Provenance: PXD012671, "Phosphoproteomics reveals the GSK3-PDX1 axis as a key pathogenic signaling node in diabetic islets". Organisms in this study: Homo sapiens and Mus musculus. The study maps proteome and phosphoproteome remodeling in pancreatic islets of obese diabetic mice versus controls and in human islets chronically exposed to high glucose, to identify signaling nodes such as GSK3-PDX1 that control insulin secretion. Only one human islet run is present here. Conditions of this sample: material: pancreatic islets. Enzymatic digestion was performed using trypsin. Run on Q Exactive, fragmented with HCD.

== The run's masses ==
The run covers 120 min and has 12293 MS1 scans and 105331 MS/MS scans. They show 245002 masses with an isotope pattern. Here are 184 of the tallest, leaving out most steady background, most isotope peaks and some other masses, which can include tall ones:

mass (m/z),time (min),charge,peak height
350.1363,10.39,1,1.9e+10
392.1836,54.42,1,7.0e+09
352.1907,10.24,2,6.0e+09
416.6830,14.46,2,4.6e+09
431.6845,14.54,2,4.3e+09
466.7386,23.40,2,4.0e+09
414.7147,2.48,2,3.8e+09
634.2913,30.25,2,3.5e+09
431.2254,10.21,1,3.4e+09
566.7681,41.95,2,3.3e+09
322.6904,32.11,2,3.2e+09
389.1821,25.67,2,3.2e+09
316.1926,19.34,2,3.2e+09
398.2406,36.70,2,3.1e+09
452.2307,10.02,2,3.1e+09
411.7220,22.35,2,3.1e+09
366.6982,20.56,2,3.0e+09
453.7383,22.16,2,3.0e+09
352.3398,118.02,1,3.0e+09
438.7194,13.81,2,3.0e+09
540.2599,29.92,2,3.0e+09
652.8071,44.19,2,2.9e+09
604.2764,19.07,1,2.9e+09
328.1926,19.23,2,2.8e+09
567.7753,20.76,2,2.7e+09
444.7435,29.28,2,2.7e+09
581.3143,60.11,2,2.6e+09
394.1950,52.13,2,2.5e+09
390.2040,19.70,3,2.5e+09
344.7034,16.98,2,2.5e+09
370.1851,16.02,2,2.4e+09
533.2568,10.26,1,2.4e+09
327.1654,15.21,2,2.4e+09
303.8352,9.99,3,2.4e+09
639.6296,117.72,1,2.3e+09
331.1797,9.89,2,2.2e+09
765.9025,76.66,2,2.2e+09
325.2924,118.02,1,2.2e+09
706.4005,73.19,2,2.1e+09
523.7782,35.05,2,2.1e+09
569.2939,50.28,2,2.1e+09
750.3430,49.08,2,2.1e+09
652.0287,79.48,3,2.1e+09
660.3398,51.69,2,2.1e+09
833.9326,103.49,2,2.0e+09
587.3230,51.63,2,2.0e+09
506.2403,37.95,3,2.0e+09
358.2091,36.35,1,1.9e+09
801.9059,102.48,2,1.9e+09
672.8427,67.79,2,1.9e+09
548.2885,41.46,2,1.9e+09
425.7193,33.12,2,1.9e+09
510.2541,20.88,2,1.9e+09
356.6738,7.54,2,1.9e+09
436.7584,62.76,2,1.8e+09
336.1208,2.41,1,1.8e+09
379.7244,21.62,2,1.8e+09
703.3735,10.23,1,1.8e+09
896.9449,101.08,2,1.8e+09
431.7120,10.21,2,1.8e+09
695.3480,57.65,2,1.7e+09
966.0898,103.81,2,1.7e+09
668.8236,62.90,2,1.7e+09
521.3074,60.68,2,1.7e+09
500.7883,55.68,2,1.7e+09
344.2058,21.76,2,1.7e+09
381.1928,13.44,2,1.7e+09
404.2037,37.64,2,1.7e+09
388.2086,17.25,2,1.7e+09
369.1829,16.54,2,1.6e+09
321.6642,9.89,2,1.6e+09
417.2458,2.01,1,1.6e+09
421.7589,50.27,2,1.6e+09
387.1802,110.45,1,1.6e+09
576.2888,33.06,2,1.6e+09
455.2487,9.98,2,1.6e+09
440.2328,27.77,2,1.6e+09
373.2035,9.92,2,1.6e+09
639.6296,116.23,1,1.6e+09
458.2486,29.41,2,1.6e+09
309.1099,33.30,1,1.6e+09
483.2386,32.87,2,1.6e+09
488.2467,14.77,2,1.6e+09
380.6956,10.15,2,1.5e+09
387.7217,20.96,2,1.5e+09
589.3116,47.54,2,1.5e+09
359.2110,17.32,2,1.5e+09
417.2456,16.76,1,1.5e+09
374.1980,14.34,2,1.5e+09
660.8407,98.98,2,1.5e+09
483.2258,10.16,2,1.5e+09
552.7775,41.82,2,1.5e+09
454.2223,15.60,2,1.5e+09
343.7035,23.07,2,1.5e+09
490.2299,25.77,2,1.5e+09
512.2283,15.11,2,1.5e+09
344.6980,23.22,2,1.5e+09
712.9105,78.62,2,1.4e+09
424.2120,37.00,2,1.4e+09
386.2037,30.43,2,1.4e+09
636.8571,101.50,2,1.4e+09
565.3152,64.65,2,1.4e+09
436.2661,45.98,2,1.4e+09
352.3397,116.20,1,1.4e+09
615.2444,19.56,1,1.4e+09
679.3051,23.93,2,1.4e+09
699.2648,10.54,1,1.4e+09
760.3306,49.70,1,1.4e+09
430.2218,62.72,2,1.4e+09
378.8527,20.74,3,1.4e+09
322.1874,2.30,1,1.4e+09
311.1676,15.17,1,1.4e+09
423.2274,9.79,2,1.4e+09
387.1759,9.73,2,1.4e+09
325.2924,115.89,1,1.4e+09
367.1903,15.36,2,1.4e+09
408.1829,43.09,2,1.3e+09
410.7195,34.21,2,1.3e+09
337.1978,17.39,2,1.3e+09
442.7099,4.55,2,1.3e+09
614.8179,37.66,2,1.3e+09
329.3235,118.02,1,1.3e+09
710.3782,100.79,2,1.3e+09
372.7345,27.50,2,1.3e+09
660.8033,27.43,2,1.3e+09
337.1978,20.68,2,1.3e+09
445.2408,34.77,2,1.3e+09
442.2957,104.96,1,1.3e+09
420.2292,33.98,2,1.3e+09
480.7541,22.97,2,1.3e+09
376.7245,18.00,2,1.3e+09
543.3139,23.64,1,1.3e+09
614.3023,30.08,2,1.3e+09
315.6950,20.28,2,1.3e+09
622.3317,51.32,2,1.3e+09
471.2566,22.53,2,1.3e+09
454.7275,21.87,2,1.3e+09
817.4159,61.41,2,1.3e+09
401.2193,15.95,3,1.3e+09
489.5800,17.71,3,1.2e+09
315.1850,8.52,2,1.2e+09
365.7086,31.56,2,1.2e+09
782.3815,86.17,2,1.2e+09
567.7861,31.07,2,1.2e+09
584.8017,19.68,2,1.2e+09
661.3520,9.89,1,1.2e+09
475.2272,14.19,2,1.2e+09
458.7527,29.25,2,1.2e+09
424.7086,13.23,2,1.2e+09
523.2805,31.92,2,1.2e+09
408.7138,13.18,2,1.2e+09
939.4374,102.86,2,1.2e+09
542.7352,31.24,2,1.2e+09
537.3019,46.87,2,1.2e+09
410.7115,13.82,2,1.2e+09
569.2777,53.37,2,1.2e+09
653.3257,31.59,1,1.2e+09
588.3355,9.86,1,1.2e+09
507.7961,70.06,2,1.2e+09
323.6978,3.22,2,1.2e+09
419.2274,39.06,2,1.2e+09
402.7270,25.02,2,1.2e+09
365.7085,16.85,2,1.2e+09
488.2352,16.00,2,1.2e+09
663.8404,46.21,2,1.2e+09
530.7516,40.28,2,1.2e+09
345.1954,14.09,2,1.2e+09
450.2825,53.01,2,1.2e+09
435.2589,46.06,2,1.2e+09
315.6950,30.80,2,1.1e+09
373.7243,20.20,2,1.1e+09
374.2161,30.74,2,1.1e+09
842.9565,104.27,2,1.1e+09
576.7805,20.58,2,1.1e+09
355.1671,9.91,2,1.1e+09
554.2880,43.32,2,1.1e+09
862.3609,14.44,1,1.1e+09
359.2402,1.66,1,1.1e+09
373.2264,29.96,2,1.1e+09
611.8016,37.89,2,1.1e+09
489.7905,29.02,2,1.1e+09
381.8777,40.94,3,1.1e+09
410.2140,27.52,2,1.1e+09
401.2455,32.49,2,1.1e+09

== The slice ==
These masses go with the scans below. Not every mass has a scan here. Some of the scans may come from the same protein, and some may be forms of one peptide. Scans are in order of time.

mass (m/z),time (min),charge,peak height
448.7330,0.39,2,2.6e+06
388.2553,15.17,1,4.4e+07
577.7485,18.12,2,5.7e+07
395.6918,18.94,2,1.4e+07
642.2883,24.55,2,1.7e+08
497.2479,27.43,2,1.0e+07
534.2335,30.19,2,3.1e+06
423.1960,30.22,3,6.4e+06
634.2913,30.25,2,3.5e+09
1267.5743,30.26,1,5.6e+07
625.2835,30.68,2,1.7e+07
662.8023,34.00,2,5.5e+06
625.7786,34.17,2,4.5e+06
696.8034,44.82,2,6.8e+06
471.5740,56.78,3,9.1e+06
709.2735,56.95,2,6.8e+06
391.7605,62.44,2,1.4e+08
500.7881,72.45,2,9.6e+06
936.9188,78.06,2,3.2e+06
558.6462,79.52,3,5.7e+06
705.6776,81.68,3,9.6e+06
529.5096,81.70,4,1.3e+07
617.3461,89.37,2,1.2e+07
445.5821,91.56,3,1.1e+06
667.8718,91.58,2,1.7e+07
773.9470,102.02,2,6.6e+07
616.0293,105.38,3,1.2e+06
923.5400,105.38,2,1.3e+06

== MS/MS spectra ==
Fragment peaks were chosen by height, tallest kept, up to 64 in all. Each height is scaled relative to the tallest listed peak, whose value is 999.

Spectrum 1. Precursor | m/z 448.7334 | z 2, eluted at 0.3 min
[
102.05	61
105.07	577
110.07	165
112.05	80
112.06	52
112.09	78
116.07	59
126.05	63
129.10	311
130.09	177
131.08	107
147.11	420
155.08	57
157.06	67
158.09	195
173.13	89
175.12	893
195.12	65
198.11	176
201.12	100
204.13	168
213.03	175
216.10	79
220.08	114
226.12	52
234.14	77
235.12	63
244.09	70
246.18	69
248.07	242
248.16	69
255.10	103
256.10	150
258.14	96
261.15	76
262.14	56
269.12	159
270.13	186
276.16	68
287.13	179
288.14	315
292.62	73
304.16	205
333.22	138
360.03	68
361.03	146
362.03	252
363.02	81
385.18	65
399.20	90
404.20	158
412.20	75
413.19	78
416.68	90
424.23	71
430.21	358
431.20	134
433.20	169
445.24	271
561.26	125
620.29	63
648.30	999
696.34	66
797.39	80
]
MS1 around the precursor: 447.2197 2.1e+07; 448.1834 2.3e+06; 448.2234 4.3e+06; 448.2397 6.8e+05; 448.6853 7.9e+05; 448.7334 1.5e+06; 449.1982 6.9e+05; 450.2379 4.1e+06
Assignment: VTNHPSNK
Confidence: secure, 98%
Close rivals: n/a
From: Methyl-CpG-binding domain protein 2 (MBD2, Q9UBB5)
Annotated peaks:
- y1, 147.11
- y1-H2O, 129.10
- y4, 445.24
- y1-NH3, 130.09
- immonium H, 110.07
- b2, 201.12
- y7++, 399.20
- a2, 173.13
- y7, 797.39
- y2, 261.15
- y6, 696.34

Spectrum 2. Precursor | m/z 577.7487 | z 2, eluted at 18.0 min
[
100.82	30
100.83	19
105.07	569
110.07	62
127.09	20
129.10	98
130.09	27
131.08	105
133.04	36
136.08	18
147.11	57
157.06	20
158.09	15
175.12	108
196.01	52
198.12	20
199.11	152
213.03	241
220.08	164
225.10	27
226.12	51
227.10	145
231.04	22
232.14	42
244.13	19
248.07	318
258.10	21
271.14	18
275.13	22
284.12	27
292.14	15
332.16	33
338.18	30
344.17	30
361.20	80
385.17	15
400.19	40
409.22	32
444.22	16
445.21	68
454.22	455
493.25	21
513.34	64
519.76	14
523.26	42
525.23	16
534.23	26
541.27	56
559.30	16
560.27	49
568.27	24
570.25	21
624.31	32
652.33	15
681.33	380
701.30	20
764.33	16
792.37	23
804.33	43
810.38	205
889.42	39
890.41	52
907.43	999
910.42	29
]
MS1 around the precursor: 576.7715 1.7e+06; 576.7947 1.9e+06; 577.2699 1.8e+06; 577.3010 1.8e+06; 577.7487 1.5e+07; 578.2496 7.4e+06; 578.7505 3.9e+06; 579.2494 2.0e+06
Assignment: SC[Carbamidomethyl]PEGTNAYR
Confidence: secure, 99%
Close rivals: n/a
From: Lithostathine-1-alpha (REG1A, P05451) (or a close relative)
Annotated peaks:
- y8, 907.43
- y8++, 454.22
- y6, 681.33
- b2, 248.07
- y7, 810.38
- a2, 220.08
- int PE-CO, 199.11
- int PE, 227.10
- y1, 175.12
- y8-H2O++, 445.21
- y8-NH3, 890.41
- y4, 523.26
- y8-H2O, 889.42
- immonium C(cam), 133.04
- y6-H2O++, 332.16
- y3, 409.22
- y5, 624.31
- y2, 338.18
- int PEG, 284.12
- y9++, 534.23
- y7-H2O, 792.37
- int PEGTNA, 570.25
- immonium Y, 136.08
- y9-H2O++, 525.23
- y1-NH3, 158.09
- int PEGT, 385.17

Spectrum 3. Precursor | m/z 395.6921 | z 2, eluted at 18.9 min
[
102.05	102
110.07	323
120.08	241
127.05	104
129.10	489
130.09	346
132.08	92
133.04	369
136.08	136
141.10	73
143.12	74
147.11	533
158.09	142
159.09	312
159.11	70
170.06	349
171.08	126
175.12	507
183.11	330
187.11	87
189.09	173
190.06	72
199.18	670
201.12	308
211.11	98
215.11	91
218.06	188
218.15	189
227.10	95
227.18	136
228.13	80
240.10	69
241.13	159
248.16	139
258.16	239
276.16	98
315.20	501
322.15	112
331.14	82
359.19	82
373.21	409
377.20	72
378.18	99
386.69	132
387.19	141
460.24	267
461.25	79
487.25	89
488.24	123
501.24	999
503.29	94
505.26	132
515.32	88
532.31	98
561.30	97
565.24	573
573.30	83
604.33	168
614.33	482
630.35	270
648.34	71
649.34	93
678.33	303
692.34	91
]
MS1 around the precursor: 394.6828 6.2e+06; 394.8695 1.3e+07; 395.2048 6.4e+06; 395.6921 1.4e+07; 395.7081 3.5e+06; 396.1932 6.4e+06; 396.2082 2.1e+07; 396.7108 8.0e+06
Assignment: C[Carbamidomethyl]GLSPEK
Confidence: secure, 99%
Close rivals: n/a
From: Aldehyde oxidase (AOX1, Q06278)
Annotated peaks:
- y1, 147.11
- y1-H2O, 129.10
- y3, 373.21
- a1, 133.04
- y1-NH3, 130.09
- y6, 630.35
- y4, 460.24
- b2, 218.06
- parent-H2O++, 386.69
- immonium E, 102.05
- y2, 276.16
- b3, 331.14
- a2, 190.06

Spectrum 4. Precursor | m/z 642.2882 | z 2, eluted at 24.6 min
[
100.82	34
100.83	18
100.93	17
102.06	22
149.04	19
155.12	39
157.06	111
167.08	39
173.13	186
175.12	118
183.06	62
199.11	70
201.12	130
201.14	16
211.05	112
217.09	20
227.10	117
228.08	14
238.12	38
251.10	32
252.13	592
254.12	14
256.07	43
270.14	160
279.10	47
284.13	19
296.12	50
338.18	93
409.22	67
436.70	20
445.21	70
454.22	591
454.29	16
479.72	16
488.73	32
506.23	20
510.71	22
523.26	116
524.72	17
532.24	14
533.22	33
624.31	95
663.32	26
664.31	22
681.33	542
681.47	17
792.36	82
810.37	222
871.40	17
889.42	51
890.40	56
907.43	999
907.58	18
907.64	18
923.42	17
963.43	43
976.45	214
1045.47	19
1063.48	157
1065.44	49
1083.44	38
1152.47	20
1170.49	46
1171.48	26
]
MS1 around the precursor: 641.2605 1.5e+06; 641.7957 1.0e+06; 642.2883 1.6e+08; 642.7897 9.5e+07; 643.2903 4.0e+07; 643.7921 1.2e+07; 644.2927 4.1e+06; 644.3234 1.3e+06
Assignment: no reliable match

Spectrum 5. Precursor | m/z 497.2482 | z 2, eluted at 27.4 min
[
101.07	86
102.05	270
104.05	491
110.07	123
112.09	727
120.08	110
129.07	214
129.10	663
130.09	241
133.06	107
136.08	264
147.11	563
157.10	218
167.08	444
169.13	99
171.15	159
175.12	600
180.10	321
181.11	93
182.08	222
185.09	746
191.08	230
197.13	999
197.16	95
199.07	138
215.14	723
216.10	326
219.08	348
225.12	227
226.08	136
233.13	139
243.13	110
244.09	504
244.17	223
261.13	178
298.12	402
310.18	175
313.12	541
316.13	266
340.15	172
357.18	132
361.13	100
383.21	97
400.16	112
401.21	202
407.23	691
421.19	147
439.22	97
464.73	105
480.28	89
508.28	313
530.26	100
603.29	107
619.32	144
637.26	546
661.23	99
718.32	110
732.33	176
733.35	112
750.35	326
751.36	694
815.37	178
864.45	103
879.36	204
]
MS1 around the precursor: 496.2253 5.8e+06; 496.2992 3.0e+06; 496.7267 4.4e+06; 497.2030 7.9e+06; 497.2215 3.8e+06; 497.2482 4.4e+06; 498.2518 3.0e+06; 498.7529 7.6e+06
Assignment: EIDQTPYK
Confidence: secure, 99%
Close rivals: n/a
From: Aldehyde oxidase (AOX1, Q06278)
Annotated peaks:
- a2, 215.14
- y6, 751.36
- y3, 407.23
- y1-H2O, 129.10
- y1, 147.11
- y4, 508.28
- a1, 102.05
- immonium Y, 136.08
- y1-NH3, 130.09
- b2-H2O, 225.12
- y2, 310.18
- b3-H2O, 340.15
- int IDQ, 357.18
- y6-H2O, 733.35
- b2, 243.13
- y7, 864.45
- immonium Q, 101.07

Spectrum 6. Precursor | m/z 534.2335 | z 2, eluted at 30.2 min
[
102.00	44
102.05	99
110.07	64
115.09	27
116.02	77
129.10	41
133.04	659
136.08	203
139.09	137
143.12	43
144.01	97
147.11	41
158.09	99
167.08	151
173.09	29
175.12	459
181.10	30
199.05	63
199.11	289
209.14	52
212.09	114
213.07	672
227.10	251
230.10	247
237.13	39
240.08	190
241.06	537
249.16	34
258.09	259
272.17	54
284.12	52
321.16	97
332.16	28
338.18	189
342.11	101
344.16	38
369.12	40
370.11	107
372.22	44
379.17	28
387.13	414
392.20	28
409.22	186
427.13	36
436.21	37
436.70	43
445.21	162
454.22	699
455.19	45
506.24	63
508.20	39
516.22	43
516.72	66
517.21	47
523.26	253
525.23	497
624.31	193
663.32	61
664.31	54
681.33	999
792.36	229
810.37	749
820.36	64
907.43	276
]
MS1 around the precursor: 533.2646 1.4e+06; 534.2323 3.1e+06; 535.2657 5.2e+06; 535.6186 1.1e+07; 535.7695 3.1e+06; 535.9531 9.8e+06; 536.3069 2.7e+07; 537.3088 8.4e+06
Against scan 2, the neutral mass is about 87.03 Da lighter. Recurring here: that scan's y2, y3, y4, y5, y6, y7, y8 and y8++.
Assignment: C[Carbamidomethyl]PEGTNAYR
Confidence: secure, 99%
Close rivals: n/a
From: Lithostathine-1-alpha (REG1A, P05451) (or a close relative)
Annotated peaks:
- y6, 681.33
- y7, 810.37
- y8++, 454.22
- a1, 133.04
- parent-H2O++, 525.23
- y1, 175.12
- b3, 387.13
- int PE-CO, 199.11
- y8, 907.43
- b2, 258.09
- y4, 523.26
- int PE, 227.10
- a2, 230.10
- y7-H2O, 792.36
- immonium Y, 136.08
- y5, 624.31
- b2-H2O, 240.08
- y2, 338.18
- y3, 409.22
- y8-H2O++, 445.21
- immonium E, 102.05
- y1-NH3, 158.09
- y2-NH3, 321.16
- y4-NH3, 506.24
- y6-H2O, 663.32
- y6-NH3, 664.31
- int PEG, 284.12
- b3-H2O, 369.12
- int GTNA, 344.16
- y6-H2O++, 332.16
- y3-NH3, 392.20

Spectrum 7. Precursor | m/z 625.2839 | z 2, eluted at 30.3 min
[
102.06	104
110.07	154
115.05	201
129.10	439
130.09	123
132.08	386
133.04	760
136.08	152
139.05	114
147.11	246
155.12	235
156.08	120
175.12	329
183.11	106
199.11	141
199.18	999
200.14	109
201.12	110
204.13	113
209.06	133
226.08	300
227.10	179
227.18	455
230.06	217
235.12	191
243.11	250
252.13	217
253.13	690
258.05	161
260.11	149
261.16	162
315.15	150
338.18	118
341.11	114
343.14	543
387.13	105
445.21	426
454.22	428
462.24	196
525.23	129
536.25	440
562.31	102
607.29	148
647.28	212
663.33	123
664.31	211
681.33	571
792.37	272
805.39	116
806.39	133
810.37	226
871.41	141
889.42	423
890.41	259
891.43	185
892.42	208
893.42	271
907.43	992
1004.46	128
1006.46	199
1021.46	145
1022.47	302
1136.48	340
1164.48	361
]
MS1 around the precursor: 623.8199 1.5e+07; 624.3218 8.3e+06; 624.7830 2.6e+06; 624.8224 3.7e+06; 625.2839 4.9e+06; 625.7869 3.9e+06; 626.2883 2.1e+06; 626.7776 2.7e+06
Against scan 2, this peptide measures about 95.07 Da heavier. The peaks in common include that scan's y1, y2 and y6.
Assignment: ISC[Carbamidomethyl]PE[Dehydrated]GTNAYR
Confidence: favoured, 70%
Close rivals: ISC[Carbamidomethyl]PEGT[Dehydrated]NAYR, outside chance, 5%
Positional isomers that this scan does not fully resolve.
From: Lithostathine-1-alpha (REG1A, P05451) (or a close relative), if the peptide is right
Annotated peaks (top candidate):
- immonium C(cam), 133.04
- y6, 681.33
- b3-H2O, 343.14
- y8++, 445.21
- y8, 889.42
- y10, 1136.48
- y1, 175.12
- y7, 792.37
- y6-NH3, 664.31
- immonium Y, 136.08
- y8-H2O, 871.41
- y9++, 525.23
- y6-H2O, 663.33
- y2, 338.18
- b2, 201.12
- b2-H2O, 183.11

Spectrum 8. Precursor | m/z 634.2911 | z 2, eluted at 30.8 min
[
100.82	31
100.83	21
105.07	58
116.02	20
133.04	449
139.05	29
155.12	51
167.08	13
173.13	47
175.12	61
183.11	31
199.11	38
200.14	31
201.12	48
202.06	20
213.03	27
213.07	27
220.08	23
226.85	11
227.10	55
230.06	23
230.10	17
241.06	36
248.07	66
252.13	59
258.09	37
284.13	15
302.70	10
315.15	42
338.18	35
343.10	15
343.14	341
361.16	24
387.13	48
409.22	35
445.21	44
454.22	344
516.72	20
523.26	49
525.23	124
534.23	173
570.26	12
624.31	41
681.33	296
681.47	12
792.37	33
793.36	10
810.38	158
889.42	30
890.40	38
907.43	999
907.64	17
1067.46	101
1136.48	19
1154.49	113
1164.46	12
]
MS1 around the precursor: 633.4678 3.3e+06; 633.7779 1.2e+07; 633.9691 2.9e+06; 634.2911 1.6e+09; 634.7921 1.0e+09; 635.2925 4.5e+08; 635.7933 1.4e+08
Compared with scan 2, this peptide measures about 113.08 Da heavier. The peaks in common include that scan's y3, y4, y5, y6, y7, y8, y8++ and y9++. Moved by the same mass: that scan's b2 to 361.16 (b3 here).
Assignment: ISC[Carbamidomethyl]PEGTNAYR
Confidence: secure, 99%
Close rivals: n/a
From: Lithostathine-1-alpha (REG1A, P05451) (or a close relative)
Annotated peaks:
- y8, 907.43
- immonium C(cam), 133.04
- y8++, 454.22
- b3-H2O, 343.14
- y6, 681.33
- y9++, 534.23
- y7, 810.38
- y9-H2O++, 525.23
- y10, 1154.49
- y9, 1067.46
- int SC[Carbamidomethyl], 248.07
- y1, 175.12
- int PE, 227.10
- y4, 523.26
- int C[Carbamidomethyl]PE, 387.13
- b2, 201.12
- a2, 173.13
- y8-H2O++, 445.21
- y5, 624.31
- y8-NH3, 890.40
- int PE-CO, 199.11
- int C[Carbamidomethyl]P, 258.09
- y2, 338.18
- y3, 409.22
- y7-H2O, 792.37
- b2-H2O, 183.11
- y8-H2O, 889.42
- b3, 361.16
- int SC[Carbamidomethyl]-CO, 220.08
- int SC[Carbamidomethyl]-H2O, 230.06
- y10-H2O, 1136.48
- int C[Carbamidomethyl]P-CO, 230.10
- int PEG, 284.13
- int PEGTNA, 570.26
- y7-NH3, 793.36

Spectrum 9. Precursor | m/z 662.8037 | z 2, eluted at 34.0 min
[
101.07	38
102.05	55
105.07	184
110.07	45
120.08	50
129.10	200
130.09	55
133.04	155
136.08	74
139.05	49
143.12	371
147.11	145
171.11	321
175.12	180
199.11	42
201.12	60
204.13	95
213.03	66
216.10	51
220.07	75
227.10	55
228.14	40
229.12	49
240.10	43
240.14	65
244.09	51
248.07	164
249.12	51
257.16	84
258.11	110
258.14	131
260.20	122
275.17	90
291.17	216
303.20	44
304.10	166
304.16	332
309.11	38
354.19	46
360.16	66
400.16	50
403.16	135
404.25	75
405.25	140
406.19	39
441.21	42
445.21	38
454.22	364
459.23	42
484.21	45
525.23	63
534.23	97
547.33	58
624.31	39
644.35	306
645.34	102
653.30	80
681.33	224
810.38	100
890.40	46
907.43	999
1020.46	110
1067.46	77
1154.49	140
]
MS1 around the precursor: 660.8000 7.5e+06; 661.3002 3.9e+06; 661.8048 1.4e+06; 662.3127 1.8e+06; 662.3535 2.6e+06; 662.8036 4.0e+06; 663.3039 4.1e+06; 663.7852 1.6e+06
Against scan 8, this peptide measures about 57.03 Da heavier. Recurring here: that scan's y5, y6, y7, y8, y8++, y9, y9++ and y10. Moved by the same mass: that scan's b2 to 258.14.
Assignment: [Carbamidomethyl]-ISC[Carbamidomethyl]PEGTNAYR
Confidence: probable, 85%
Close rivals: n/a
From: Lithostathine-1-alpha (REG1A, P05451) (or a close relative)
Annotated peaks:
- y8, 907.43
- a1, 143.12
- y8++, 454.22
- b1, 171.11
- y6, 681.33
- y1, 175.12
- int SC[Carbamidomethyl], 248.07
- immonium C(cam), 133.04
- y10, 1154.49
- b2, 258.14
- y7, 810.38
- y9++, 534.23
- y9, 1067.46
- int SC[Carbamidomethyl]-CO, 220.07
- immonium Y, 136.08
- b2-H2O, 240.14
- y9-H2O++, 525.23
- int PE, 227.10
- immonium E, 102.05
- int TN, 216.10
- b3-H2O, 400.16
- y8-NH3, 890.40
- int PE-CO, 199.11
- y5, 624.31
- y8-H2O++, 445.21

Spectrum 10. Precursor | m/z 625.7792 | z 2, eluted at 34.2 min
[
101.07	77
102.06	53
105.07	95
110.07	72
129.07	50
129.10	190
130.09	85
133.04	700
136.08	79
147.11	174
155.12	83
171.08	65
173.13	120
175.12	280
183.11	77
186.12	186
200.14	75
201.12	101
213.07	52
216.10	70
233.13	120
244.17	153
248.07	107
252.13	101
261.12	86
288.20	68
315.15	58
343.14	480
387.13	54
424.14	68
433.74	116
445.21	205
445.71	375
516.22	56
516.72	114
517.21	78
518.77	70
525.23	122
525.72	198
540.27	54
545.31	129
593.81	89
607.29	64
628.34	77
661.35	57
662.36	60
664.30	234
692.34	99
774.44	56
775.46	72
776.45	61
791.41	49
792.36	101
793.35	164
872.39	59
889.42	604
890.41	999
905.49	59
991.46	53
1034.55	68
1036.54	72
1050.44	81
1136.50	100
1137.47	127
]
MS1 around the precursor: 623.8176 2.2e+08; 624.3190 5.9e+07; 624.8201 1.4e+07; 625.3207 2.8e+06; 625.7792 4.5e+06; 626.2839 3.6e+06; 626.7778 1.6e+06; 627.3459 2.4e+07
Against scan 8, this peptide measures about 17.02 Da lighter. Shared peaks include scan 8's b2 and y1. Shifted by that mass, divided by the ion's charge: that scan's y5 to 607.29, y6 to 664.30, y7 to 793.35, y8 to 890.41, y8++ to 445.71.
Assignment: ISC[Carbamidomethyl]PEGTN[Ammonia-loss]AYR
Confidence: favoured, 70%
Close rivals: n/a
From: Lithostathine-1-alpha (REG1A, P05451) (or a close relative), if the peptide is right
Annotated peaks:
- y8, 890.41
- immonium C(cam), 133.04
- b3-H2O, 343.14
- y8++, 445.71
- y1, 175.12
- y6, 664.30
- y9++, 525.72
- y7, 793.35
- y10, 1137.47
- a2, 173.13
- y9-H2O++, 516.72
- int SC[Carbamidomethyl], 248.07
- b2, 201.12
- y9, 1050.44
- immonium Y, 136.08
- y9-NH3++, 517.21
- b2-H2O, 183.11
- y5, 607.29
- y8-H2O, 872.39
- int C[Carbamidomethyl]PE, 387.13
- immonium E, 102.06

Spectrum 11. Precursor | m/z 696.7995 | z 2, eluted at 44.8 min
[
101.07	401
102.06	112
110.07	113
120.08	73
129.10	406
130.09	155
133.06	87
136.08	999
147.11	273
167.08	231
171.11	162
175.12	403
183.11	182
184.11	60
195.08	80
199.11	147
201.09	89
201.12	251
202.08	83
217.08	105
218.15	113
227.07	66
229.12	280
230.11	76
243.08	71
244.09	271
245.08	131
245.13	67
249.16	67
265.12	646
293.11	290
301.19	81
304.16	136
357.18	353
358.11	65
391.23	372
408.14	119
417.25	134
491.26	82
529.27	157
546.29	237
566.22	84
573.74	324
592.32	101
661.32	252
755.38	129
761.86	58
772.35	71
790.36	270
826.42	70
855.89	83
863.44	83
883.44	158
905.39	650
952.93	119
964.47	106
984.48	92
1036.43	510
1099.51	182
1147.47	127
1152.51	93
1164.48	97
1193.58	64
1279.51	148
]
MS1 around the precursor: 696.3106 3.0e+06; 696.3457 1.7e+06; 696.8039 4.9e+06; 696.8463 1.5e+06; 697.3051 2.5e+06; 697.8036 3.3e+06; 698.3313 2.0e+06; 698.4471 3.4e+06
Assignment: LDQMDEDELER
Confidence: secure, 99%
Close rivals: n/a
From: Thioredoxin domain-containing protein 9 (TXNDC9, O14530)
Annotated peaks:
- y7, 905.39
- y8, 1036.43
- y1, 175.12
- immonium Q, 101.07
- b3, 357.18
- y9-H2O++, 573.74
- b2, 229.12
- y6, 790.36
- y5, 661.32
- a2, 201.12
- y4, 546.29
- y10, 1279.51
- y2, 304.16
- y3, 417.25
- y9-NH3, 1147.47
- immonium E, 102.06
- y9, 1164.48
- y6-H2O, 772.35

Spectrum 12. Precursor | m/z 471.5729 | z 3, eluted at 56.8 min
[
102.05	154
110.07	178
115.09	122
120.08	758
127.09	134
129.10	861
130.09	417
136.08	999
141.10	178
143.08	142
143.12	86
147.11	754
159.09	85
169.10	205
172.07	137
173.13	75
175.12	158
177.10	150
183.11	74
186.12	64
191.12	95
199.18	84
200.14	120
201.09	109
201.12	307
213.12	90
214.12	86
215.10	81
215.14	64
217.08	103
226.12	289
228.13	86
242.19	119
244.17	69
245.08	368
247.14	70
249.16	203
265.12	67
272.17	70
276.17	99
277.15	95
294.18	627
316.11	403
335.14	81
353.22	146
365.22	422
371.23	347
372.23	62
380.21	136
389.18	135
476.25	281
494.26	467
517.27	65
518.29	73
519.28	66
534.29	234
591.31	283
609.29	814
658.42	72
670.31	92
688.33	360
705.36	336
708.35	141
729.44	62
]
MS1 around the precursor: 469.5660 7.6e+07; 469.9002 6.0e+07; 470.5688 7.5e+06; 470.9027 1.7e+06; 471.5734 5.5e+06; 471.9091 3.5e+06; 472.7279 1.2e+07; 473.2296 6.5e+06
Assignment: KLEYGNVDEAFK
Confidence: secure, 99%
Close rivals: n/a
From: Aldehyde oxidase (AOX1, Q06278)
Annotated peaks:
- immonium Y, 136.08
- y1-H2O, 129.10
- y5, 609.29
- immonium F, 120.08
- y1, 147.11
- y2, 294.18
- y4, 494.26
- y3, 365.22
- y1-NH3, 130.09
- int DEA, 316.11
- int DE, 245.08
- b6-NH3, 688.33
- b3, 371.23
- b6, 705.36
- b5, 591.31
- y4-H2O, 476.25
- b4, 534.29
- immonium E, 102.05
- b3-H2O, 353.22
- y6, 708.35
- int GN, 172.07
- b2, 242.19
- int EA, 201.09
- int DE-CO, 217.08
- y2-H2O, 276.17
- y2-NH3, 277.15
- int NV, 214.12
- int VD, 215.10
- int YGN, 335.14
- y3++, 183.11
- int NV-CO, 186.12

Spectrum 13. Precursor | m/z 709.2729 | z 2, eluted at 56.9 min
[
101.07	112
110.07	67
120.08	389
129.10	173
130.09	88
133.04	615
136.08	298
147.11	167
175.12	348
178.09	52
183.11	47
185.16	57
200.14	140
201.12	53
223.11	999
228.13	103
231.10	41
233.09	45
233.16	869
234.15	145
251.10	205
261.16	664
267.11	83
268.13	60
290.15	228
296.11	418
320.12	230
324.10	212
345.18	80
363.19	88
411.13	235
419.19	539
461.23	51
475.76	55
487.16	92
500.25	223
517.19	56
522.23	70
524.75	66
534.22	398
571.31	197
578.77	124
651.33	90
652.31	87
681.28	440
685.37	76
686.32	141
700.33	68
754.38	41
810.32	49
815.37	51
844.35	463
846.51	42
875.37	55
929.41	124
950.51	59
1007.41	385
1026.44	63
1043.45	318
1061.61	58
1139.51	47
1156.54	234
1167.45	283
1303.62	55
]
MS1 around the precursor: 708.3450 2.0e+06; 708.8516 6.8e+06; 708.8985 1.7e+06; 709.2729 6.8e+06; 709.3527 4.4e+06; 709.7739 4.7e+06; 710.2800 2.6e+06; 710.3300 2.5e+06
Assignment: SYC[Carbamidomethyl]YYFN[Deamidated]EDR
Confidence: secure, 99%
Close rivals: n/a
From: Lithostathine-1-alpha (REG1A, P05451)
Annotated peaks:
- a2, 223.11
- immonium C(cam), 133.04
- y3, 419.19
- y6, 844.35
- y5, 681.28
- int YC[Carbamidomethyl]-CO, 296.11
- y4, 534.22
- immonium F, 120.08
- y7, 1007.41
- y1, 175.12
- immonium Y, 136.08
- y8, 1167.45
- b3, 411.13
- y2, 290.15
- int YC[Carbamidomethyl], 324.10
- b2, 251.10
- int YC[Carbamidomethyl]Y, 487.16
- y4-NH3, 517.19
- b2-H2O, 233.09

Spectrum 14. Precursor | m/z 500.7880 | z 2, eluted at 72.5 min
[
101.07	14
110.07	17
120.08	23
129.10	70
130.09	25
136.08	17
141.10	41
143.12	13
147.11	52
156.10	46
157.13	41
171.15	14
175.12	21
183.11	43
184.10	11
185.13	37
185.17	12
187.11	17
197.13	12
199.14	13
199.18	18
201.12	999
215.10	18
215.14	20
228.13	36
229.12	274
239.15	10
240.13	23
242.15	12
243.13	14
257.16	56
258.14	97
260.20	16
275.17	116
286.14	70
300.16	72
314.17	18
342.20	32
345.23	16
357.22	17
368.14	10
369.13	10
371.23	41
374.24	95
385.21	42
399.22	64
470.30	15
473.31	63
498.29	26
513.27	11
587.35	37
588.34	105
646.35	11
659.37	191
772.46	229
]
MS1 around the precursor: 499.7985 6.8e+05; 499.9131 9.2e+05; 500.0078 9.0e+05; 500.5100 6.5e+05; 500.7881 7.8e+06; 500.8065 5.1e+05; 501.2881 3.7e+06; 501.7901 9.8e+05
Assignment: DILADVVQK
Confidence: secure, 99%
Close rivals: n/a
From: Aldehyde oxidase (AOX1, Q06278)
Annotated peaks:
- a2, 201.12
- b2, 229.12
- y7, 772.46
- y6, 659.37
- y2, 275.17
- y5, 588.34
- y2-NH3, 258.14
- y3, 374.24
- int LAD, 300.16
- int ADV, 286.14
- y1-H2O, 129.10
- int LADV, 399.22
- y4, 473.31
- y2-H2O, 257.16
- y1, 147.11
- int ADVV, 385.21
- int LA-CO, 157.13
- int LA, 185.13
- int VQ, 228.13
- b3, 342.20
- y1-NH3, 130.09
- int DV, 215.10
- int DVV, 314.17
- int DV-CO, 187.11
- y3-NH3, 357.22
- immonium Q, 101.07
- int VV-CO, 171.15
- int VV, 199.14

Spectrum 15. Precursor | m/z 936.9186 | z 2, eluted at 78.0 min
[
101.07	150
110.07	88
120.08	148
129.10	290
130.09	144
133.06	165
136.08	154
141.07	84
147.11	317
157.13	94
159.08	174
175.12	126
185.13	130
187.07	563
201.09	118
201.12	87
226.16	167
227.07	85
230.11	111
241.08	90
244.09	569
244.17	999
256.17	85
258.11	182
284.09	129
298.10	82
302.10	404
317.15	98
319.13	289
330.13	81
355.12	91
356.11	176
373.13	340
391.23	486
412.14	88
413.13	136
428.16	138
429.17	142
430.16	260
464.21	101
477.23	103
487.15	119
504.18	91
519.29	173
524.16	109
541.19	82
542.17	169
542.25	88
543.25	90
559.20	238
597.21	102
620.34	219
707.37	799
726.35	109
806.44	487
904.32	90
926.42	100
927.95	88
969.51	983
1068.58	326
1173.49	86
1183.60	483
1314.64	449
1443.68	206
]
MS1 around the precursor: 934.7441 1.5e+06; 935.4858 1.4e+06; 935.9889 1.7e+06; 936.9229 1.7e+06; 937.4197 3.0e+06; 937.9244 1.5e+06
Assignment: GEDQEMDVYVSTQFPK
Confidence: secure, 99%
Close rivals: n/a
From: Aldehyde oxidase (AOX1, Q06278)
Annotated peaks:
- y2, 244.17
- y8, 969.51
- y6, 707.37
- int DQ, 244.09
- b2, 187.07
- y7, 806.44
- y3, 391.23
- y10, 1183.60
- y11, 1314.64
- b3, 302.10
- int EDQ, 373.13
- y9, 1068.58
- y1, 147.11
- y1-H2O, 129.10
- b4, 430.16
- b5, 559.20
- y5, 620.34
- y12, 1443.68
- int QE, 258.11
- a2, 159.08
- y4, 519.29
- b5-NH3, 542.17
- y2-H2O, 226.16
- immonium Y, 136.08
- immonium Q, 101.07
- immonium F, 120.08
- y1-NH3, 130.09
- b4-NH3, 413.13
- b3-H2O, 284.09
- int TQ, 230.11
- int DVYV, 477.23
- int STQF, 464.21
- int DQEM, 504.18
- int EDQ-H2O, 355.12
- b4-H2O, 412.14
- b5-H2O, 541.19

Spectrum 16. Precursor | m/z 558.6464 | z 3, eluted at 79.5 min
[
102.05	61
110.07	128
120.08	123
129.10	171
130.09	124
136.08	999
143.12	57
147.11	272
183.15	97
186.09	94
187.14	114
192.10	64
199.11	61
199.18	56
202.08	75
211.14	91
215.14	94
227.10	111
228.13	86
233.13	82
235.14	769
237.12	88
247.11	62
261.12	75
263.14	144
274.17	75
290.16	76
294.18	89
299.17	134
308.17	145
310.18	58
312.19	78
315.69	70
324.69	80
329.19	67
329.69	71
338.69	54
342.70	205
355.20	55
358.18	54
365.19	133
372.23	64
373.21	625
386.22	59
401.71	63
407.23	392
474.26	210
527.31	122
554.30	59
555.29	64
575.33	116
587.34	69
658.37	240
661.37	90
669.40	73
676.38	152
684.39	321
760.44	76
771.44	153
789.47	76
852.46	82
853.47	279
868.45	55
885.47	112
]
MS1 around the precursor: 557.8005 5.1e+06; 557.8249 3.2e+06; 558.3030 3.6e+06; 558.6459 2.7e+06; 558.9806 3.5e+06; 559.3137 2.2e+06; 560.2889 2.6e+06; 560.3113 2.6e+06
Assignment: GLHGPLTLNSPLTPEK
Confidence: secure, 99%
Close rivals: n/a
From: Aldehyde oxidase (AOX1, Q06278)
Annotated peaks:
- y3, 373.21
- y6, 684.39
- y1, 147.11
- b7-H2O, 658.37
- y4, 474.26
- y6++, 342.70
- y1-H2O, 129.10
- b7, 676.38
- b3, 308.17
- b4, 365.19
- immonium H, 110.07
- y1-NH3, 130.09
- b6, 575.33
- y8, 885.47
- int PLT-H2O, 294.18
- int PLT, 312.19
- b3-H2O, 290.16
- b8, 789.47
- b7-H2O++, 329.69
- y5, 587.34
- immonium E, 102.05
- a2, 143.12
- y3-H2O, 355.20
- b7++, 338.69

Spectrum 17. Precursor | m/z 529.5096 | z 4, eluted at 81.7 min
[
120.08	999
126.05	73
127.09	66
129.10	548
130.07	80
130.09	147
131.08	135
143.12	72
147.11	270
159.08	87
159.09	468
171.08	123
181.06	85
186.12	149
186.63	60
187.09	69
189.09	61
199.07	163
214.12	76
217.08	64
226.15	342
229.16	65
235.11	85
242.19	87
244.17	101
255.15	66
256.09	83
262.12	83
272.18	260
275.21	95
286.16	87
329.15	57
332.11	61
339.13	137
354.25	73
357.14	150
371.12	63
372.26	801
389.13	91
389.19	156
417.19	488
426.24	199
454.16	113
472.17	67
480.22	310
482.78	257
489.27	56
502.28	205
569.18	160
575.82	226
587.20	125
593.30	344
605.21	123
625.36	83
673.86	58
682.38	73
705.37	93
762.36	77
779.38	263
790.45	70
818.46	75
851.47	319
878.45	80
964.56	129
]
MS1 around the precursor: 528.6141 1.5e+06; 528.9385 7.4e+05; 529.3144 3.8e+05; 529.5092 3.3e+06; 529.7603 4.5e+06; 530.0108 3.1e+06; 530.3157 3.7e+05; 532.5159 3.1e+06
Assignment: ESGTDDFNVWIGLH[Carbamidomethyl]DPKK
Confidence: favoured, 65%
Close rivals: ESGTDDFNVWIGLHD[Carbamidomethyl]PKK, outside chance, 5%
Positional isomers that this scan does not fully resolve.
From: Lithostathine-1-alpha (REG1A, P05451), if the peptide is right
Annotated peaks (top candidate):
- immonium F, 120.08
- y3, 372.26
- y1-H2O, 129.10
- immonium W, 159.09
- int PK, 226.15
- y7, 851.47
- int GLH[Carbamidomethyl]D, 480.22
- y1, 147.11
- y8++, 482.78
- y9++, 575.82
- y7++, 426.24
- b2-H2O, 199.07
- b4-H2O, 357.14
- int NV-CO, 186.12
- y1-NH3, 130.09
- int GT-CO, 131.08
- y8, 964.56
- b6-H2O, 587.20
- b6, 605.21
- y2, 275.21
- int GTDD, 389.13
- int VW, 286.16
- int GT, 159.08
- int FN, 262.12
- y10++, 625.36
- b3-H2O, 256.09
- int NV, 214.12
- y3-H2O, 354.25
- y11++, 682.38
- b5-H2O, 472.17
- b2, 217.08
- a2, 189.09
- int TDD, 332.11
- y3++, 186.63
- y11-NH3++, 673.86

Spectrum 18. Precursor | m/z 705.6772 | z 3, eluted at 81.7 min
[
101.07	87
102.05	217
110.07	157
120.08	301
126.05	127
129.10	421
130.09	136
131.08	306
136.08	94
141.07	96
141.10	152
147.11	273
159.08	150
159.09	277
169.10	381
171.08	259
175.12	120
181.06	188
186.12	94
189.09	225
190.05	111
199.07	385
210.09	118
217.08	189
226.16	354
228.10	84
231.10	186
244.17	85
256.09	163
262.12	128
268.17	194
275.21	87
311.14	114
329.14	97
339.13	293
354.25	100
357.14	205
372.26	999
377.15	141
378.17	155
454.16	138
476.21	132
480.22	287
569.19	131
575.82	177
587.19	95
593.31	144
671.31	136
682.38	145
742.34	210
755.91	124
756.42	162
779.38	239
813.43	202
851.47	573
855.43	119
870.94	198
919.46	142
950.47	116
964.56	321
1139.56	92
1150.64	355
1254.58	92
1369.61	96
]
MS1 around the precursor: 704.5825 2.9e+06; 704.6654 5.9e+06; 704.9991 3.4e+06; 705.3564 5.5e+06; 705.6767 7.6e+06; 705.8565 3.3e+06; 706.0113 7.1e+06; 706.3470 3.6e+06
Assignment: ESGTDDFNVWIGLH[Carbamidomethyl]DPKK
Confidence: favoured, 65%
Close rivals: ESGTDDFNVWIGLHD[Carbamidomethyl]PKK, outside chance, 5%
Positional isomers that this scan does not fully resolve.
From: Lithostathine-1-alpha (REG1A, P05451), if the peptide is right
Annotated peaks (top candidate):
- y3, 372.26
- y7, 851.47
- y1-H2O, 129.10
- b2-H2O, 199.07
- y9, 1150.64
- int PK, 226.16
- y8, 964.56
- int GT-CO, 131.08
- immonium F, 120.08
- int GLH[Carbamidomethyl]D, 480.22
- immonium W, 159.09
- y1, 147.11
- a2, 189.09
- a1, 102.05
- b4-H2O, 357.14
- y13++, 813.43
- y14++, 870.94
- b2, 217.08
- y9++, 575.82
- b3-H2O, 256.09
- immonium H, 110.07
- int GT, 159.08
- y11++, 682.38
- int DFN, 377.15
- y1-NH3, 130.09
- int FN, 262.12
- y12++, 755.91
- y3-H2O, 354.25
- int GT-H2O, 141.07
- b6-H2O, 587.19
- y2, 275.21

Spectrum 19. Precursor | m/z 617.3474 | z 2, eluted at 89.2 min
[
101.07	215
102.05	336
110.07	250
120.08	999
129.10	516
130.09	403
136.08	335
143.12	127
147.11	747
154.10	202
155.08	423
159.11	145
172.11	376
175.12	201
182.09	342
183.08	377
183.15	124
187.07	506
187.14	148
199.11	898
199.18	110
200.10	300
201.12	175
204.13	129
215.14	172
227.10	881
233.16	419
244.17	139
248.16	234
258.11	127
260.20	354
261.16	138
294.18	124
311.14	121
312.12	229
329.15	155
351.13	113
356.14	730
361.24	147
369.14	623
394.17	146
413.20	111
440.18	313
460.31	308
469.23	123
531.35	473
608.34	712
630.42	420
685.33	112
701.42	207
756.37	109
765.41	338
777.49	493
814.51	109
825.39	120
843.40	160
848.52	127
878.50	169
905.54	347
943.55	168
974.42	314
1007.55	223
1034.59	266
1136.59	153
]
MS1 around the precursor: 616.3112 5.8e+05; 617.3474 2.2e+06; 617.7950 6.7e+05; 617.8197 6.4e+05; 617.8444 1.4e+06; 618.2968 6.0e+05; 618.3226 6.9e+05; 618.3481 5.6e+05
Assignment: QAEGAFVASLIK
Confidence: secure, 99%
Close rivals: n/a
From: Lithostathine-1-alpha (REG1A, P05451) (or a close relative)
Annotated peaks:
- immonium F, 120.08
- y1, 147.11
- parent-H2O++, 608.34
- b4-NH3, 369.14
- y1-H2O, 129.10
- int EG, 187.07
- y7, 777.49
- y5, 531.35
- y6, 630.42
- y1-NH3, 130.09
- b2-NH3, 183.08
- a2, 172.11
- y2, 260.20
- y9, 905.54
- b2-H2O, 182.09
- immonium E, 102.05
- b5-NH3, 440.18
- y4, 460.31
- b2, 200.10
- y10, 1034.59
- b3-NH3, 312.12
- a1, 101.07
- int SL, 201.12
- b9-H2O, 843.40
- b3, 329.15
- y8, 848.52
- int AEG, 258.11
- b3-H2O, 311.14
- b7-H2O, 685.33
- b8-H2O, 756.37

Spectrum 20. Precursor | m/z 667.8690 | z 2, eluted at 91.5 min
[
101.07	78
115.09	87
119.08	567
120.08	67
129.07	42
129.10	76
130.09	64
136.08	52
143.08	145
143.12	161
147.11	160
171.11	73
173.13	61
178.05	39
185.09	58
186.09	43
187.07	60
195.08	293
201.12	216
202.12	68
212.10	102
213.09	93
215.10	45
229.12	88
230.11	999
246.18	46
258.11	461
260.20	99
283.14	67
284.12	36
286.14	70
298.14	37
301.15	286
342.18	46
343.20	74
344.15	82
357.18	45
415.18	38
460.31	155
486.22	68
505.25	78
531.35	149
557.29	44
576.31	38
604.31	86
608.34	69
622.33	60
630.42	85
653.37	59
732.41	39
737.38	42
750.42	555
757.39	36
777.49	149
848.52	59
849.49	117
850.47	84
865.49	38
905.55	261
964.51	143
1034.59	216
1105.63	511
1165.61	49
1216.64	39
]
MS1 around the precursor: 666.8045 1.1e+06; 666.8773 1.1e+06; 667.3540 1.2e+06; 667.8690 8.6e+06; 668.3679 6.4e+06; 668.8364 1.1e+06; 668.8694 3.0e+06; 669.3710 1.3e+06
Relative to scan 19, the neutral mass is about 101.04 Da heavier. The peaks in common include that scan's y2, y4, y5, y6, y7, y8, y9 and y10. Shifted by that mass: scan 19's b2 to 301.15 (b3 here).
Assignment: TQAEGAFVASLIK
Confidence: secure, 99%
Close rivals: n/a
From: Lithostathine-1-alpha (REG1A, P05451) (or a close relative)
Annotated peaks:
- b2, 230.11
- y11, 1105.63
- int AEG, 258.11
- b3, 301.15
- y9, 905.55
- y10, 1034.59
- int SL, 201.12
- int VA-CO, 143.12
- y1, 147.11
- y4, 460.31
- y7, 777.49
- y5, 531.35
- b2-H2O, 212.10
- y2, 260.20
- b2-NH3, 213.09
- y6, 630.42
- immonium Q, 101.07
- y1-H2O, 129.10
- int VA, 171.11
- y12-H2O++, 608.34
- a2, 202.12
- immonium F, 120.08
- b3-H2O, 283.14
- y1-NH3, 130.09
- int SL-CO, 173.13
- int EG, 187.07
- y8, 848.52
- int GA, 129.07
- b3-NH3, 284.12

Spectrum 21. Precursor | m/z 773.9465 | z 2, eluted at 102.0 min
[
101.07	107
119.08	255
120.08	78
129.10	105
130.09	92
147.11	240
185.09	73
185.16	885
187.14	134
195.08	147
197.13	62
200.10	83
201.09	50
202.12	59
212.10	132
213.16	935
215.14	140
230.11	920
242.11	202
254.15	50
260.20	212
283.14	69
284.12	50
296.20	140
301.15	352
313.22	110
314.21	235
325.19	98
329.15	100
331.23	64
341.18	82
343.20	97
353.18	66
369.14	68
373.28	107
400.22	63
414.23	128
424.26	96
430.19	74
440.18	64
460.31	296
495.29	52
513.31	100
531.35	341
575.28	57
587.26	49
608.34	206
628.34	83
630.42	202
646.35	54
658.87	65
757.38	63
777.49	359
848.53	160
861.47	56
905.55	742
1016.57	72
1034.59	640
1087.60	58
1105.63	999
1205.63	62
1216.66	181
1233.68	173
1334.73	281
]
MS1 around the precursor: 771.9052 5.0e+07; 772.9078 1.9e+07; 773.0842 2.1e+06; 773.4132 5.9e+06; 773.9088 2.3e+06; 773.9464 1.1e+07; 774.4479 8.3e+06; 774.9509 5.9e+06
Relative to scan 20, the neutral mass is about 212.15 Da heavier. The peaks in common include scan 20's y4, y5, y6, y7, y8, y9, y10 and y11. Shifted by that mass: scan 20's b3 to 513.31 (b5 here).
Assignment: VLTQAEGAFVASLIK
Confidence: secure, 99%
Close rivals: n/a
From: Lithostathine-1-alpha (REG1A, P05451) (or a close relative)
Annotated peaks:
- y11, 1105.63
- b2, 213.16
- int TQ, 230.11
- a2, 185.16
- y9, 905.55
- y10, 1034.59
- y7, 777.49
- int TQA, 301.15
- y5, 531.35
- y4, 460.31
- y13, 1334.73
- y1, 147.11
- b3, 314.21
- y2, 260.20
- y12-H2O++, 608.34
- y6, 630.42
- y12-NH3, 1216.66
- y12, 1233.68
- y8, 848.53
- b3-H2O, 296.20
- int LT, 215.14
- int LT-CO, 187.14
- int TQ-H2O, 212.10
- int LTQA, 414.23
- immonium Q, 101.07
- y3, 373.28
- y1-H2O, 129.10
- b5, 513.31
- int QAE, 329.15
- int LTQ-H2O, 325.19
- int LTQ, 343.20
- b4-H2O, 424.26
- y1-NH3, 130.09
- int QA, 200.10
- immonium F, 120.08
- int TQAE, 430.19
- y10-H2O, 1016.57
- int TQA-H2O, 283.14
- y13-H2O++, 658.87
- int LT-H2O, 197.13
- int TQ-CO, 202.12
- b5-H2O, 495.29
- int AE, 201.09

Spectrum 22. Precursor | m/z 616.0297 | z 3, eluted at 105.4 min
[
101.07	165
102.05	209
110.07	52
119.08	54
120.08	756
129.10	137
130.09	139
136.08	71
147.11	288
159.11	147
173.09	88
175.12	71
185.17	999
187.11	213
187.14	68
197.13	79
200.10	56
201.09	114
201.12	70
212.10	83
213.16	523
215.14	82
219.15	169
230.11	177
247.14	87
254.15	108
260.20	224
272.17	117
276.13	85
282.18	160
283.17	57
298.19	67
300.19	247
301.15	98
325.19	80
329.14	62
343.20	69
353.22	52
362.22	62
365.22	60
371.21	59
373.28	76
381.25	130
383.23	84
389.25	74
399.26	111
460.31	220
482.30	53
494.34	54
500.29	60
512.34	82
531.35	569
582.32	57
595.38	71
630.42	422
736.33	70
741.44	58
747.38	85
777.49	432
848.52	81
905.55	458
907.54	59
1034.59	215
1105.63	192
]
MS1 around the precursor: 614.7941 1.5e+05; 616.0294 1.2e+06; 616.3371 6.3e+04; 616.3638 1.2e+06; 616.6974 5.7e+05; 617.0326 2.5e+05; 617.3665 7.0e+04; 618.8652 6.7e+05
Relative to scan 21, this peptide measures about 299.19 Da heavier. Recurring here: that scan's y4, y5, y6, y7, y8, y9, y10 and y11. Shifted by that mass: scan 21's b2 to 512.34 (b5 here).
Assignment: LVSVLTQAEGAFVASLIK
Confidence: secure, 99%
Close rivals: n/a
From: Lithostathine-1-alpha (REG1A, P05451) (or a close relative)
Annotated peaks:
- a2, 185.17
- immonium F, 120.08
- y5, 531.35
- b2, 213.16
- y9, 905.55
- y7, 777.49
- y6, 630.42
- y1, 147.11
- b3, 300.19
- y2, 260.20
- y4, 460.31
- y10, 1034.59
- int VS, 187.11
- immonium E, 102.05
- y11, 1105.63
- int TQ, 230.11
- int FV-CO, 219.15
- immonium Q, 101.07
- b3-H2O, 282.18
- int VS-CO, 159.11
- y1-NH3, 130.09
- y1-H2O, 129.10
- b4-H2O, 381.25
- int AE, 201.09
- b4, 399.26
- int TQA, 301.15
- int AE-CO, 173.09
- int FV, 247.14
- int GAF, 276.13
- int TQ-H2O, 212.10
- b5, 512.34
- int LT, 215.14
- y8, 848.52
- int LTQ-H2O, 325.19
- int LT-H2O, 197.13
- y3, 373.28
- y7++, 389.25
- b6-H2O, 595.38
- int SL, 201.12
- int LTQ, 343.20
- y3++, 187.14
- int QA, 200.10
- b5-H2O, 494.34

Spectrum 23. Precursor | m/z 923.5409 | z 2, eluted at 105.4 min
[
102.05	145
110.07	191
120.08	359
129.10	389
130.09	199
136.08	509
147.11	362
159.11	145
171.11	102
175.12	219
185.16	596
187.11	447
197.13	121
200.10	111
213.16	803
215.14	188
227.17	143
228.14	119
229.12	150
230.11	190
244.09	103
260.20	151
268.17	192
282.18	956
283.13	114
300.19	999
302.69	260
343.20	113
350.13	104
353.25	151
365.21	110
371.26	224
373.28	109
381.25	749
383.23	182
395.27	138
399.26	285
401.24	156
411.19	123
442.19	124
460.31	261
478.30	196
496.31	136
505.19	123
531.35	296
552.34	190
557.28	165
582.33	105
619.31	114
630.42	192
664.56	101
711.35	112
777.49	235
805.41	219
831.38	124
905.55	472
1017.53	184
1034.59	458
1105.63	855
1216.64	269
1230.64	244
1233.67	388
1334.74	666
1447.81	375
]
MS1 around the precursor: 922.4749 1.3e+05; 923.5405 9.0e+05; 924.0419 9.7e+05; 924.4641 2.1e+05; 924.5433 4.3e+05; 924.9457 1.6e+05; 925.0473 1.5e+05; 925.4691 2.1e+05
Same neutral mass as scan 22, in a different charge state and at about the same time. Recurring here: that scan's y3, y4, y5, y6, y7, y9, y10 and y11.
Assignment: LVSVLTQAEGAFVASLIK
Confidence: secure, 99%
Close rivals: n/a
From: Lithostathine-1-alpha (REG1A, P05451) (or a close relative)
Annotated peaks:
- b3, 300.19
- b3-H2O, 282.18
- y11, 1105.63
- b2, 213.16
- b4-H2O, 381.25
- y13, 1334.74
- a2, 185.16
- y9, 905.55
- y10, 1034.59
- int VS, 187.11
- y1-H2O, 129.10
- y12, 1233.67
- y14, 1447.81
- y1, 147.11
- immonium F, 120.08
- y5, 531.35
- b4, 399.26
- y4, 460.31
- y7, 777.49
- a4, 371.26
- y1-NH3, 130.09
- y6, 630.42
- int TQ, 230.11
- int LT, 215.14
- int SVLT, 401.24
- y2, 260.20
- immonium E, 102.05
- int VS-CO, 159.11
- int LI, 227.17
- int LT-H2O, 197.13
- int LTQ, 343.20
- int QA, 200.10
- y3, 373.28
- int VA, 171.11

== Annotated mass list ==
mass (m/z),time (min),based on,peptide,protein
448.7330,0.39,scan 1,VTNHPSNK,MBD2
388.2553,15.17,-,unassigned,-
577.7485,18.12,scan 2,SC[Carbamidomethyl]PEGTNAYR,REG1A (or a close relative)
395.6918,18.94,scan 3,C[Carbamidomethyl]GLSPEK,AOX1
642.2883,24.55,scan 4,unassigned,-
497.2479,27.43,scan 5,EIDQTPYK,AOX1
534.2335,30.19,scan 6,C[Carbamidomethyl]PEGTNAYR,REG1A (or a close relative)
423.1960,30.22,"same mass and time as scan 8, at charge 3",ISC[Carbamidomethyl]PEGTNAYR,REG1A (or a close relative)
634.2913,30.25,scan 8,ISC[Carbamidomethyl]PEGTNAYR,REG1A (or a close relative)
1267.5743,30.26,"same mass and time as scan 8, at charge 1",ISC[Carbamidomethyl]PEGTNAYR,REG1A (or a close relative)
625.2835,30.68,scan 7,ISC[Carbamidomethyl]PE[Dehydrated]GTNAYR (uncertain),"REG1A (or a close relative), if the peptide is right"
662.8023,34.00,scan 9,[Carbamidomethyl]-ISC[Carbamidomethyl]PEGTNAYR,REG1A (or a close relative)
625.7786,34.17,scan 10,ISC[Carbamidomethyl]PEGTN[Ammonia-loss]AYR (uncertain),"REG1A (or a close relative), if the peptide is right"
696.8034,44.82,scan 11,LDQMDEDELER,TXNDC9
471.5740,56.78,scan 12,KLEYGNVDEAFK,AOX1
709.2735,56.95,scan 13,SYC[Carbamidomethyl]YYFN[Deamidated]EDR,REG1A
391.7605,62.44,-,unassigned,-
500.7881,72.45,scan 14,DILADVVQK,AOX1
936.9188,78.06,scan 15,GEDQEMDVYVSTQFPK,AOX1
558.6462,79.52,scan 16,GLHGPLTLNSPLTPEK,AOX1
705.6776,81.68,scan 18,ESGTDDFNVWIGLH[Carbamidomethyl]DPKK (uncertain),"REG1A, if the peptide is right"
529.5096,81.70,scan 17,ESGTDDFNVWIGLH[Carbamidomethyl]DPKK (uncertain),"REG1A, if the peptide is right"
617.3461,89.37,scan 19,QAEGAFVASLIK,REG1A (or a close relative)
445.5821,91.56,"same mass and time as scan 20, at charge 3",TQAEGAFVASLIK,REG1A (or a close relative)
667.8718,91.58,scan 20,TQAEGAFVASLIK,REG1A (or a close relative)
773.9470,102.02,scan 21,VLTQAEGAFVASLIK,REG1A (or a close relative)
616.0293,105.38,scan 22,LVSVLTQAEGAFVASLIK,REG1A (or a close relative)
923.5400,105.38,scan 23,LVSVLTQAEGAFVASLIK,REG1A (or a close relative)

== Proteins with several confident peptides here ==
- Scans 2, 6, 8, 9, 13, 19, 20, 21, 22 and 23: 8 peptides of Lithostathine-1-alpha (REG1A, P05451). These scans cover residues 34-54 and 72-89 of its 166 residues. 7 of the peptides could also come from a close relative. Scans 7, 10, 17 and 18 may belong here too.
- Scans 3, 5, 12, 14, 15 and 16: 6 peptides of Aldehyde oxidase (AOX1, Q06278). These scans cover residues 317-325, 722-733, 764-779, 943-949, 958-965 and 1295-1310 of its 1338 residues.